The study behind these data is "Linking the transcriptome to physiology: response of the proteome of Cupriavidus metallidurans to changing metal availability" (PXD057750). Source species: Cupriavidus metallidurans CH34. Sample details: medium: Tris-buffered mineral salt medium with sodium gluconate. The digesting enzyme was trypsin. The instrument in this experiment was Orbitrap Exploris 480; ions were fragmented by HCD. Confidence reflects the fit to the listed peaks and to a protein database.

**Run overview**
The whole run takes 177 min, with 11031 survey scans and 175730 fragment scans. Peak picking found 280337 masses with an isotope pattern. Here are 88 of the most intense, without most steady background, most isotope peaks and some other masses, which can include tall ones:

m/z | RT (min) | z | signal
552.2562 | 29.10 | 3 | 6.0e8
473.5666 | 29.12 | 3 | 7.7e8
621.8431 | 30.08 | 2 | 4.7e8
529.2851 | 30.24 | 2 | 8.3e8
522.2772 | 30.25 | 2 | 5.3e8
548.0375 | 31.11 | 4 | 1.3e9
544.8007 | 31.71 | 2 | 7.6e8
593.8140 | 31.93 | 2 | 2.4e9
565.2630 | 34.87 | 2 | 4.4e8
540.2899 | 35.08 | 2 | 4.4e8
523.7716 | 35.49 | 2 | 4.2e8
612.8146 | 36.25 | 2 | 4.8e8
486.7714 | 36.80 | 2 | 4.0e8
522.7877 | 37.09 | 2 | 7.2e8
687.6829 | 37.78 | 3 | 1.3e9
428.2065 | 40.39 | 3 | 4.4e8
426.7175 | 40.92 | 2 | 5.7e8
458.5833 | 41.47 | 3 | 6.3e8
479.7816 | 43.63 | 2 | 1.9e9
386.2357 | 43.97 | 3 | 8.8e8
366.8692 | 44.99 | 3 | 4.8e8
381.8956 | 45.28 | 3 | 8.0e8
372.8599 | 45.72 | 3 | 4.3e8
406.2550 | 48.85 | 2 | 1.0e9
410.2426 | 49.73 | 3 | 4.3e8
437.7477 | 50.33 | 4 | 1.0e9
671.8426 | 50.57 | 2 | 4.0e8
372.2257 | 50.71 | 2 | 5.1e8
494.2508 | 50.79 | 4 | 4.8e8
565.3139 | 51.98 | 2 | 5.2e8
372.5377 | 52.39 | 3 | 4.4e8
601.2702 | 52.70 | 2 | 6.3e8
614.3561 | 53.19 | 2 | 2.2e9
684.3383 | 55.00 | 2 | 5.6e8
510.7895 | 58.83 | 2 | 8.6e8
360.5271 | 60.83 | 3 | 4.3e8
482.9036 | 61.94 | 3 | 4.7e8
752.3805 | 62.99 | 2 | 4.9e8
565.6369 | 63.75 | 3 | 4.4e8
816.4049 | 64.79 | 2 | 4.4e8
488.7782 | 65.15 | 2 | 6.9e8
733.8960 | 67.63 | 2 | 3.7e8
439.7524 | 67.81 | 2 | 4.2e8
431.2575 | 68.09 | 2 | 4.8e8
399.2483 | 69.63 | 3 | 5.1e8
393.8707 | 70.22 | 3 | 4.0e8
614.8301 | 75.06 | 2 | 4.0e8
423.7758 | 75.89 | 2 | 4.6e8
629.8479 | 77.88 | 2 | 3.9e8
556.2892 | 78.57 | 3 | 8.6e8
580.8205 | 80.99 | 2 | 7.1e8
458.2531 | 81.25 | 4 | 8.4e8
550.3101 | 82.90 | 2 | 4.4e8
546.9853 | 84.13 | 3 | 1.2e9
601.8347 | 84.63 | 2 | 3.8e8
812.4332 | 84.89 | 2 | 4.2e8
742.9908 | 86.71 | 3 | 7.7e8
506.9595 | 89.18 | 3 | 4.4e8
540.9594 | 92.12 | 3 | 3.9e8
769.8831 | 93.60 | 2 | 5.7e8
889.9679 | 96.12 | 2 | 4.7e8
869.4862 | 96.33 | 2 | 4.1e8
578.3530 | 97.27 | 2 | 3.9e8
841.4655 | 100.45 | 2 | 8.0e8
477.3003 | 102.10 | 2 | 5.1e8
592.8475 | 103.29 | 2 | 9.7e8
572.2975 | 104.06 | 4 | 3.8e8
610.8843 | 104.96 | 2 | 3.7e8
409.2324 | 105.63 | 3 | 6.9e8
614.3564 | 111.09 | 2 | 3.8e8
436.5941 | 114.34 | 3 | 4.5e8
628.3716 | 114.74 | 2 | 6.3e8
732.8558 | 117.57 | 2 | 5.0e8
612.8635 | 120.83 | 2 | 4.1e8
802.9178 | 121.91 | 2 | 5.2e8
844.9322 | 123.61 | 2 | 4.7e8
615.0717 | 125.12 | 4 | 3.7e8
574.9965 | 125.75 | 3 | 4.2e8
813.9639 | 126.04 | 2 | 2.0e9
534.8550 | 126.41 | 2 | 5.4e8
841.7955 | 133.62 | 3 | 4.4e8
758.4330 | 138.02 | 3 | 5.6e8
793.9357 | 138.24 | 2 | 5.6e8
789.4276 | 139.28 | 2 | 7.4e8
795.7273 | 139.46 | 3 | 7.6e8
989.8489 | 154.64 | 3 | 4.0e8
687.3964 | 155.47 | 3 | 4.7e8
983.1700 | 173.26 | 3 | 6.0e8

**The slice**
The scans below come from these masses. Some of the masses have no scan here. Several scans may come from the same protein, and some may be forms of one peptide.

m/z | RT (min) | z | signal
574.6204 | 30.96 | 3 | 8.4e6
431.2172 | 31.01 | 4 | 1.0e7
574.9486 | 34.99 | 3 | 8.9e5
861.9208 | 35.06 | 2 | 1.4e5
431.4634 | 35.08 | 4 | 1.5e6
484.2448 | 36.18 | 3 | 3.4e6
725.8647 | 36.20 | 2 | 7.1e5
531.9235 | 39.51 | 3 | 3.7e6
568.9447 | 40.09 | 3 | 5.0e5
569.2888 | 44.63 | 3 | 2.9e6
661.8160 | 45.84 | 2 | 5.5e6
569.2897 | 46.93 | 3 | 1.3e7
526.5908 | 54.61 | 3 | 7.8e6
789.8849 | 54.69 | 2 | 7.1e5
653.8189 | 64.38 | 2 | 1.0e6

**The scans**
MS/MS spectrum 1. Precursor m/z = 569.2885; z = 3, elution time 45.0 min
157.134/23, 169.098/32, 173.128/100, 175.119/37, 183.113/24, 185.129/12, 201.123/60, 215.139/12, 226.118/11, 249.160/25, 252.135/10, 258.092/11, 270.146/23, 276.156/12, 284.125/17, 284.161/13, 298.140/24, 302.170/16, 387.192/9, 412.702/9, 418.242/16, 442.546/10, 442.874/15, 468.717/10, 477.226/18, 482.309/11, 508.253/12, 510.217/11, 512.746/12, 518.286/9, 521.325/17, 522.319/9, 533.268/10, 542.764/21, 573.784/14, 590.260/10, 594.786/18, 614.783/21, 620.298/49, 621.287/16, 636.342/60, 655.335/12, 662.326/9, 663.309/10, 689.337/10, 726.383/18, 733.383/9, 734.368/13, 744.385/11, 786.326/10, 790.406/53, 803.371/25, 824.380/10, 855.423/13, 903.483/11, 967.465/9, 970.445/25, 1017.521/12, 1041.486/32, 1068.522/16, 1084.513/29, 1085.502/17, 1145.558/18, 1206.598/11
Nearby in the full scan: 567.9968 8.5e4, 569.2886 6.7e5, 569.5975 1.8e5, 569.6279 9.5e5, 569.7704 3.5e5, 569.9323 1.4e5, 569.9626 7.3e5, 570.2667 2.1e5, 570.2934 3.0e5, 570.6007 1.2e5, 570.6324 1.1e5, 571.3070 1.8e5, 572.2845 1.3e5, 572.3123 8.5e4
Possible peptides:
- KNEMSVNIGISDKDR | confident, 99%
Peak assignments:
175.119  y1+
226.118  b2-NH3+
387.192  y7-NH3++
418.242  y3+
533.268  y4+
590.260  b5+
620.298  y5+
733.383  y6+
790.406  y7+
803.371  b7+
903.483  y8+

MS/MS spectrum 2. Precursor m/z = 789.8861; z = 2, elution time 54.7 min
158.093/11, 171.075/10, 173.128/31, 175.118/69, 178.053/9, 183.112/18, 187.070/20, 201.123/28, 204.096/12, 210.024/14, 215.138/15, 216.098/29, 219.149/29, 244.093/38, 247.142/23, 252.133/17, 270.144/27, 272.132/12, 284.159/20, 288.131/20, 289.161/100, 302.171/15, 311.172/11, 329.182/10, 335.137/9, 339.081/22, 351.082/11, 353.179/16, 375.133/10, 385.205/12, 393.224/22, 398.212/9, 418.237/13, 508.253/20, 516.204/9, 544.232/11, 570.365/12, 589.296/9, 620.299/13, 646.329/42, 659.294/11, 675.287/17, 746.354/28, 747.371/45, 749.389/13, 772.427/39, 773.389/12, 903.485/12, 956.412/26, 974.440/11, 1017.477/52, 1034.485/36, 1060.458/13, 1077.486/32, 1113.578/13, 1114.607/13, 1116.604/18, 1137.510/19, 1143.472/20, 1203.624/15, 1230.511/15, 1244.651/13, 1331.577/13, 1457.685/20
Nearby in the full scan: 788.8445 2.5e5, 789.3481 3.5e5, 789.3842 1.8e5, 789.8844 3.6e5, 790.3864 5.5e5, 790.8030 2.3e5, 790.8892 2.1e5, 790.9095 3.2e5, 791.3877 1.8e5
Possible peptides:
- NEMSVNIGISDKDR picked at isotope +1 | confident, 99%
Peak assignments:
158.093  y1-NH3+
175.118  y1+
216.098  a2+
244.093  b2+
272.132  y2-H2O+
375.133  b3+
418.237  y3+
620.299  y5+
675.287  b6+
773.389  y7-NH3+
903.485  y8+
1116.604  y10+
1203.624  y11+

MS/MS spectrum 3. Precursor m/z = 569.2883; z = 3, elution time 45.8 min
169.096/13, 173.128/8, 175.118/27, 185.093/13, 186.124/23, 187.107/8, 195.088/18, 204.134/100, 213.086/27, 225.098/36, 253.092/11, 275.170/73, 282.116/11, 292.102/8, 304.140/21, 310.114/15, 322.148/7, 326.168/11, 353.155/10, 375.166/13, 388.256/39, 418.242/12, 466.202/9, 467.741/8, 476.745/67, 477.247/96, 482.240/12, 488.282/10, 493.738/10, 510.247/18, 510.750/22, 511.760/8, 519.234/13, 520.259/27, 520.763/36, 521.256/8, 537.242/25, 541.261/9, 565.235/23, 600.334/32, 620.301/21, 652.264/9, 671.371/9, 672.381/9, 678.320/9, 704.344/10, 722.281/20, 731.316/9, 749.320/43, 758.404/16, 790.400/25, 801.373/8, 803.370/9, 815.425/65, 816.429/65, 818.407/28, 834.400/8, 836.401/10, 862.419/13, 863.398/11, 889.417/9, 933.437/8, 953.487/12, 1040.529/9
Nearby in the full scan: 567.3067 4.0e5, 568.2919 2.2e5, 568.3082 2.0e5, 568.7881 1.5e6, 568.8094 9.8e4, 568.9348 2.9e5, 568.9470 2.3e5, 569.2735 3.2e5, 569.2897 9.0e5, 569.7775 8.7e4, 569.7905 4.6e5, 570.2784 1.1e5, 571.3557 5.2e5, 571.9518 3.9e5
Same precursor as scan 1. Shared peaks include scan 1's b7+, y1+, y3+, y5+ and y7+.
Possible peptides:
- KNEMSVNIGISDKDR | probable, 90%
Peak assignments:
175.118  y1+
418.242  y3+
620.301  y5+
790.400  y7+
803.370  b7+

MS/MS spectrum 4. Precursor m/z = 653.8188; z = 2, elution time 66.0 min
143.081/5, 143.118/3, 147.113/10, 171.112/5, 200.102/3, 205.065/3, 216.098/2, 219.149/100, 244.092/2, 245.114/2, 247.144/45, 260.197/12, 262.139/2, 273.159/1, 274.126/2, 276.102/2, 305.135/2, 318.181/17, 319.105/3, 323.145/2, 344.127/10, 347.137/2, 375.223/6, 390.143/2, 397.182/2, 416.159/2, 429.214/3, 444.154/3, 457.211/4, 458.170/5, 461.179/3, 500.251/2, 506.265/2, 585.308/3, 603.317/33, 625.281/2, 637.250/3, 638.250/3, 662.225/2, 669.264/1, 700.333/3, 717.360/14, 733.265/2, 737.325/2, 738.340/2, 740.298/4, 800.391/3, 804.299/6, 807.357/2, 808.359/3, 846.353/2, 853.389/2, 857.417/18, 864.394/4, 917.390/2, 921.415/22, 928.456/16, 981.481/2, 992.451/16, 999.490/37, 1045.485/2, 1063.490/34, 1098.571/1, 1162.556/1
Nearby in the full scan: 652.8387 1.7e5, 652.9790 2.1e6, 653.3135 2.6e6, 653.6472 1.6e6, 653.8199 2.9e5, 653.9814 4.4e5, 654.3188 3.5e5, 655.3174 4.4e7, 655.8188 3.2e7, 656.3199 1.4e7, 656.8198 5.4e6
Possible peptides:
- NEMSVNIGISDK | probable, 90%
Peak assignments:
147.113  y1+
216.098  a2+
244.092  b2+
245.114  y2-NH3+
262.139  y2+
347.137  a3+
444.154  b4-H2O+
1045.485  b10+
Another precursor seems to contribute: HANPC[+57.0215]GVAVGANALEAYDK [z=3] - b3+ 323.145, y5+ 625.281, b6+ 637.250, b8+ 807.357

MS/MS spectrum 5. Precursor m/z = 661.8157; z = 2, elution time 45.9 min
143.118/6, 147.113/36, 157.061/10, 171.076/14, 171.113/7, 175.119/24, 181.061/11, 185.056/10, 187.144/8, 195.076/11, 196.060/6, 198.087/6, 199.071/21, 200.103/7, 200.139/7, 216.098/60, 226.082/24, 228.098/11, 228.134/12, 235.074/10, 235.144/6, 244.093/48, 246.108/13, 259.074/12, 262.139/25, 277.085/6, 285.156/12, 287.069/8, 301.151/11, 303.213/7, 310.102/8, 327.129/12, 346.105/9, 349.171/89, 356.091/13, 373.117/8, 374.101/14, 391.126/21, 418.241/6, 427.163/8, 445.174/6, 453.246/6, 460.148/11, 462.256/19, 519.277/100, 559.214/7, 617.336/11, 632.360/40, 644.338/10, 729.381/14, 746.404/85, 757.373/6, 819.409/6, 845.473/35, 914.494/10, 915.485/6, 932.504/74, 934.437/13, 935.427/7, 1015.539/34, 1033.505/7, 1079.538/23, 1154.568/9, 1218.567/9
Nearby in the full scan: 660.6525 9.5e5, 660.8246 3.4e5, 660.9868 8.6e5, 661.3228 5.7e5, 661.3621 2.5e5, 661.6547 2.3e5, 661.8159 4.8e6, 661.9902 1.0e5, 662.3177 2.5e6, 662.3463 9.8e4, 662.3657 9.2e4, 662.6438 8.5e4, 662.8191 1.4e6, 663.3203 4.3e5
Relative to scan 4, the neutral mass is about 15.99 Da heavier. The peaks in common include that scan's b2+, y1+ and y2+.
Possible peptides:
- NEM[+15.9949]SVNIGISDK | confident, 99%
Peak assignments:
143.118  internal IG-CO
147.113  y1+
171.113  internal IG
200.139  internal NI-CO
216.098  a2+
226.082  b2-H2O+
228.134  internal NI
235.074  internal M[+15.9949]S
244.093  b2+
259.074  internal EM[+15.9949]-H2O
262.139  y2+
277.085  internal EM[+15.9949]
285.156  internal NIG
301.151  internal SVN
327.129  b3-CH4SO+
349.171  y3+
373.117  b3-H2O+
374.101  b3-NH3+
391.126  b3+
460.148  b4-H2O+
462.256  y4+
519.277  y5+
559.214  b5-H2O+
632.360  y6+
729.381  y7-NH3+
746.404  y7+
845.473  y8+
914.494  y9-H2O+
915.485  y9-NH3+
932.504  y9+
1015.539  y10-CH4SO+
1079.538  y10+

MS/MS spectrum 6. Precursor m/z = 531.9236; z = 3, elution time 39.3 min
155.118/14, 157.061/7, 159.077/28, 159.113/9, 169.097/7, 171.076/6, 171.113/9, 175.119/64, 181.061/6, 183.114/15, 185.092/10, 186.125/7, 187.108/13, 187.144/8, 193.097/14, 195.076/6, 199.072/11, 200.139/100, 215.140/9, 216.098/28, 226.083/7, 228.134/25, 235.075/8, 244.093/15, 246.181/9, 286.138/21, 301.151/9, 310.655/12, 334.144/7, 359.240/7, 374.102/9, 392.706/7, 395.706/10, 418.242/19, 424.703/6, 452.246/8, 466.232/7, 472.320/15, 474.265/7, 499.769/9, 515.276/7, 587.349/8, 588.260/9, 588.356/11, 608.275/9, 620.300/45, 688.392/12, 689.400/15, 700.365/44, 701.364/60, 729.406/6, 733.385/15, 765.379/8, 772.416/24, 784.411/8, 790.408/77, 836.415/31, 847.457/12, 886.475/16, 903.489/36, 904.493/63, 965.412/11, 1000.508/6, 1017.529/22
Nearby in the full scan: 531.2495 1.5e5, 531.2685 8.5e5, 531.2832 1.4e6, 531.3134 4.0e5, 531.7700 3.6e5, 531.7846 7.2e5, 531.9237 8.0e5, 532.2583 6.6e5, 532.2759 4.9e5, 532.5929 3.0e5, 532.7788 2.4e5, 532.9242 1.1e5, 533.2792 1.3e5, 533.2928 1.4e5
Against scan 5, the neutral mass is about 271.13 Da heavier. Recurring here: scan 5's b2+. Shifted by that mass: scan 5's y1+ to 418.242 (y3+ here), y3+ to 620.300 (y5+ here), y4+ to 733.385 (y6+ here), y5+ to 790.408 (y7+ here), y6+ to 903.489 (y8+ here).
Possible peptides:
- NEM[+15.9949]SVNIGISDKDR | confident, 99%
Peak assignments:
175.119  y1+
216.098  a2+
226.083  b2-H2O+
244.093  b2+
301.151  internal SVN
310.655  y5++
334.144  internal M[+15.9949]SV
374.102  b3-NH3+
395.706  y7++
418.242  y3+
452.246  y8++
620.300  y5+
733.385  y6+
790.408  y7+
886.475  y8-NH3+
903.489  y8+
1000.508  y9-NH3+
1017.529  y9+

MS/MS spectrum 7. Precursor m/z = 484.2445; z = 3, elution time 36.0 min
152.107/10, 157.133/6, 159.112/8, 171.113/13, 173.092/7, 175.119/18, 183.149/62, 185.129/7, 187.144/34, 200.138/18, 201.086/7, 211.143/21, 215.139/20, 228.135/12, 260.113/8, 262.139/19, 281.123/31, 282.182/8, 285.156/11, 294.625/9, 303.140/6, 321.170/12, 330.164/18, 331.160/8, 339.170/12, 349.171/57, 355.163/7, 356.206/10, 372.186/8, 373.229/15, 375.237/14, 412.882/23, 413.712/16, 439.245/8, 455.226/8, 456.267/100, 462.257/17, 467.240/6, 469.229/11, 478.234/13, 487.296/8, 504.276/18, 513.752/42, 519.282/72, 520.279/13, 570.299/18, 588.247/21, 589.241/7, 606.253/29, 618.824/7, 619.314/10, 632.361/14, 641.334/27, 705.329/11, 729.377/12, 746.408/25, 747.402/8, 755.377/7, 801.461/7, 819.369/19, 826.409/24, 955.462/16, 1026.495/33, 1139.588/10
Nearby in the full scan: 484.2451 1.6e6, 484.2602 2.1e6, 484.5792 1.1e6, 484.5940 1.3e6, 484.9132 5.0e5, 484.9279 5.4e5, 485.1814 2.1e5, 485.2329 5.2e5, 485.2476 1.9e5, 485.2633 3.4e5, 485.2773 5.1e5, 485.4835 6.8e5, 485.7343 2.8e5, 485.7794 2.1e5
Against scan 5, this peptide measures about 128.09 Da heavier. Recurring here: scan 5's y2+, y3+, y4+, y5+, y6+ and y7+. Moved by the same mass: that scan's b2+ to 372.186 (b3+ here).
Possible peptides:
- KNEM[+15.9949]SVNIGISDK | confident, 99%
Peak assignments:
260.113  b4++
262.139  y2+
285.156  internal NIG
294.625  b5-H2O++
331.160  y3-H2O+
349.171  y3+
355.163  b3-NH3+
372.186  b3+
455.226  b4-CH4SO+
462.257  y4+
478.234  precursor-H2O+++
519.282  y5+
588.247  b5-H2O+
606.253  b5+
632.361  y6+
705.329  b6+
729.377  y7-NH3+
746.408  y7+
819.369  b7+

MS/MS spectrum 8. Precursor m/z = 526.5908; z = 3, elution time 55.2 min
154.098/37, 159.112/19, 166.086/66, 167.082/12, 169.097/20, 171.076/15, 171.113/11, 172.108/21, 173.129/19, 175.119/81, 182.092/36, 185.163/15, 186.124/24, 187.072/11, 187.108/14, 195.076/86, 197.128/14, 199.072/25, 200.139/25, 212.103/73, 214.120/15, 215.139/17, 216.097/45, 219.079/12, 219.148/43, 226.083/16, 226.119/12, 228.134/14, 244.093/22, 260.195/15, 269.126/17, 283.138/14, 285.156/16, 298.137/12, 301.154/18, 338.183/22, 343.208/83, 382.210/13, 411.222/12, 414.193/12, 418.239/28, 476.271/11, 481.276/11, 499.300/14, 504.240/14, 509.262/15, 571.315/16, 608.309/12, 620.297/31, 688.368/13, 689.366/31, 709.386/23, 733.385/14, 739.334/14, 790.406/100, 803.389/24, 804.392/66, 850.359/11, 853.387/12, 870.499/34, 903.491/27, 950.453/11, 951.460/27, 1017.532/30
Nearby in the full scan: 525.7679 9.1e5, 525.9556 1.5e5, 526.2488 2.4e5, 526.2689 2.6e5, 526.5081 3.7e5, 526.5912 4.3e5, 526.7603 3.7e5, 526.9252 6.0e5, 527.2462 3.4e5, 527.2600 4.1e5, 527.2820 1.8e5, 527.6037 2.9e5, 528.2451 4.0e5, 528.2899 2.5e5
Compared with scan 6, the neutral mass is about 16.00 Da lighter. Shared peaks include scan 6's b2+, y1+, y3+, y5+, y6+, y7+, y8+ and y9+.
Possible peptides:
- NEMSVNIGISDKDR | confident, 99%
Peak assignments:
175.119  y1+
216.097  a2+
226.083  b2-H2O+
244.093  b2+
285.156  internal NIG
418.239  y3+
509.262  y9++
620.297  y5+
733.385  y6+
790.406  y7+
903.491  y8+
1017.532  y9+

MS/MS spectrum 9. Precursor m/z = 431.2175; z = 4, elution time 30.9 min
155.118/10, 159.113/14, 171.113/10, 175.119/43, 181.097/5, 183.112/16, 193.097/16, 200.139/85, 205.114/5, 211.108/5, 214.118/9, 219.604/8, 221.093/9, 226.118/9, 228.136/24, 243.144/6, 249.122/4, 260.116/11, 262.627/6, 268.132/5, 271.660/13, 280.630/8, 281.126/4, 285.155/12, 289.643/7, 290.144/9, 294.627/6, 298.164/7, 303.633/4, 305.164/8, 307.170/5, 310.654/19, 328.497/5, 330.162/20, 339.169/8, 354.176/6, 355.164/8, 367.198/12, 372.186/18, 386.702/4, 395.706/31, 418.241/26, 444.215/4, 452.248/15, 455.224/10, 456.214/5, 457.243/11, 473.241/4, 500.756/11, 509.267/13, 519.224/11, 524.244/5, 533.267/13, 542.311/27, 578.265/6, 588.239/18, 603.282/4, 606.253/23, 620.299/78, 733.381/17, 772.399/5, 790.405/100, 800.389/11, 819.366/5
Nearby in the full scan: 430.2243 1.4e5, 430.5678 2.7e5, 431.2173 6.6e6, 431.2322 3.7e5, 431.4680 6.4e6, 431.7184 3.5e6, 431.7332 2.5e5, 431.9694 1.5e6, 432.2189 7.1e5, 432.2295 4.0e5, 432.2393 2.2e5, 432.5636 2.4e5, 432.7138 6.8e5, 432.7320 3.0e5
Against scan 1, this peptide measures about 16.00 Da heavier. Recurring here: that scan's y1+, y3+, y4+, y5+, y6+ and y7+. Moved by the same mass: that scan's b5+ to 606.253, b7+ to 819.366.
Possible peptides:
- KNEM[+15.9949]SVNIGISDKDR | confident, 99%
Peak assignments:
171.113  internal IG
175.119  y1+
200.139  internal NI-CO
214.118  internal VN
226.118  b2-NH3+
228.136  internal NI
243.144  b2+
260.116  b4++
285.155  internal NIG
290.144  y2+
294.627  b5-H2O++
303.633  b5++
310.654  y5++
354.176  b3-H2O+
355.164  b3-NH3+
367.198  y6++
372.186  b3+
386.702  y7-H2O++
395.706  y7++
418.241  y3+
452.248  y8++
455.224  b4-CH4SO+
500.756  y9-NH3++
509.267  y9++
519.224  b4+
533.267  y4+
588.239  b5-H2O+
606.253  b5+
620.299  y5+
733.381  y6+
772.399  y7-H2O+
790.405  y7+
819.366  b7+

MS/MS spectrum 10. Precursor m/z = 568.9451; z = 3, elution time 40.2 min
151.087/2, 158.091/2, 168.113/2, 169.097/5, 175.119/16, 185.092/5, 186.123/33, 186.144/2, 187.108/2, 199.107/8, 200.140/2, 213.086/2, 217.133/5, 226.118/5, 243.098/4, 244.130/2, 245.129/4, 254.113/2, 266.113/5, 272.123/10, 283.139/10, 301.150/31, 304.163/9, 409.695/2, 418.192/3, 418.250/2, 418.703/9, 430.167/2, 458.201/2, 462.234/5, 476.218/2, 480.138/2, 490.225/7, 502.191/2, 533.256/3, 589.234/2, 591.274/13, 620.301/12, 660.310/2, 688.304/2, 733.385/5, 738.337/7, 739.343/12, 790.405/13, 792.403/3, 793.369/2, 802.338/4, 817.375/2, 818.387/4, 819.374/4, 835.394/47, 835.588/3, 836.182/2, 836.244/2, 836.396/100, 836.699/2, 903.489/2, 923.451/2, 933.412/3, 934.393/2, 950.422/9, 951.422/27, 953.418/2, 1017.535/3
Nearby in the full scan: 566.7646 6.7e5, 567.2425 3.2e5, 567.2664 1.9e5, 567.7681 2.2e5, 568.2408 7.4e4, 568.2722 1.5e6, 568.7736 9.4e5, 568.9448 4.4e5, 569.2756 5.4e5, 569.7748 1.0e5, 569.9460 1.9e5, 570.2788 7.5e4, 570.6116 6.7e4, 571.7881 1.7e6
Possible peptides:
- KN[-17.0265]EM[+15.9949]SVNIGISDKDR | unlikely, 30%
Peak assignments:
158.091  y1-NH3+
175.119  y1+
226.118  b2+
502.191  b4+
589.234  b5+
620.301  y5+
688.304  b6+
733.385  y6+
738.337  b7-CH4SO+
790.405  y7+
802.338  b7+
903.489  y8+
1017.535  y9+

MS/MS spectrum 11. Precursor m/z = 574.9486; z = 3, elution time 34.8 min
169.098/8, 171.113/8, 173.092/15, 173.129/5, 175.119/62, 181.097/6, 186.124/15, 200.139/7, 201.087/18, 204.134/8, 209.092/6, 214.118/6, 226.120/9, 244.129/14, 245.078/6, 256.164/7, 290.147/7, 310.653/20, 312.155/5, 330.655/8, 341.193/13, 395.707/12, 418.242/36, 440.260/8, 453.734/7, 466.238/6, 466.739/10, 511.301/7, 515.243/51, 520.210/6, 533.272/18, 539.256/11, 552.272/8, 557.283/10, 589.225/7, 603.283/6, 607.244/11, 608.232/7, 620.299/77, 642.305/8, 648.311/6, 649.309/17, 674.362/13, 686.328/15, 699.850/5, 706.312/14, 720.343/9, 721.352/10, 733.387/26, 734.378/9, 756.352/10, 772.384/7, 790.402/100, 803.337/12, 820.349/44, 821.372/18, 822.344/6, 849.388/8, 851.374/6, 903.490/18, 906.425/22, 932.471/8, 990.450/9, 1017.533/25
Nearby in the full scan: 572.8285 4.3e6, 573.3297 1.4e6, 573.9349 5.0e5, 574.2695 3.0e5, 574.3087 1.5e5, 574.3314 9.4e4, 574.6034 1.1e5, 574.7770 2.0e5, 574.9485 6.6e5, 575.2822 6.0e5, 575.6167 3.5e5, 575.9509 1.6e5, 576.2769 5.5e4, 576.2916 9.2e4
Relative to scan 9, this peptide measures about 0.98 Da heavier. Recurring here: scan 9's y2+, y3+, y4+, y5+, y5++, y6+, y7+ and y7++. Shifted by that mass: that scan's b2+ to 244.129, b4+ to 520.210, b5+ to 607.244, b7+ to 820.349.
Possible peptides:
- KN[+0.9840]EM[+15.9949]SVNIGISDKDR | confident, 98%
Peak assignments:
171.113  internal IG
175.119  y1+
186.124  internal VN-CO
214.118  internal VN
226.120  b2-H2O+
244.129  b2+
245.078  internal N[+0.9840]E
290.147  y2+
310.653  y5++
395.707  y7++
418.242  y3+
520.210  b4+
533.272  y4+
552.272  b10++
589.225  b5-H2O+
603.283  y5-NH3+
607.244  b5+
620.299  y5+
642.305  b6-CH4SO+
706.312  b6+
733.387  y6+
756.352  b7-CH4SO+
772.384  y7-H2O+
790.402  y7+
803.337  b7-NH3+
820.349  b7+
903.490  y8+
990.450  b9+
1017.533  y9+

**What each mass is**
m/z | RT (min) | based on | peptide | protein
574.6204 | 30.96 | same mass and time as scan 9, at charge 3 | KNEM[+15.9949]SVNIGISDKDR | dpsA
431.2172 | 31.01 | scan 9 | KNEM[+15.9949]SVNIGISDKDR | dpsA
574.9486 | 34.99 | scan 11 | KN[+0.9840]EM[+15.9949]SVNIGISDKDR | dpsA
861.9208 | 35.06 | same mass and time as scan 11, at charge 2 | KN[+0.9840]EM[+15.9949]SVNIGISDKDR | dpsA
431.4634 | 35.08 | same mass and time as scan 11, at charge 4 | KN[+0.9840]EM[+15.9949]SVNIGISDKDR | dpsA
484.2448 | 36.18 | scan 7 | KNEM[+15.9949]SVNIGISDK | dpsA
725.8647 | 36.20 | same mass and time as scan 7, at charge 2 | KNEM[+15.9949]SVNIGISDK | dpsA
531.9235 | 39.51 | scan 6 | NEM[+15.9949]SVNIGISDKDR | dpsA
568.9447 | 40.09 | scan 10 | KN[-17.0265]EM[+15.9949]SVNIGISDKDR (only a guess) | dpsA, if the peptide is right
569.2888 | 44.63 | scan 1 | KNEMSVNIGISDKDR | dpsA
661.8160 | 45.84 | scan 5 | NEM[+15.9949]SVNIGISDK | dpsA
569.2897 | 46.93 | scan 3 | KNEMSVNIGISDKDR | dpsA
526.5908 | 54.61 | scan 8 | NEMSVNIGISDKDR | dpsA
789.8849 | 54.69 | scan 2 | NEMSVNIGISDKDR picked at isotope +1 | dpsA
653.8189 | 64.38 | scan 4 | NEMSVNIGISDK | dpsA

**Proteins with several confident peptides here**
- Scans 1, 2, 3, 4, 5, 6, 7, 8, 9 and 11: 4 peptides of DNA protection during starvation or oxydative stress transcription regulator protein Metalloregulation DNA-binding stress protein (dpsA, Q1LJ63). These scans cover residues 4-18 of its 161 residues. Scan 10 may belong here too.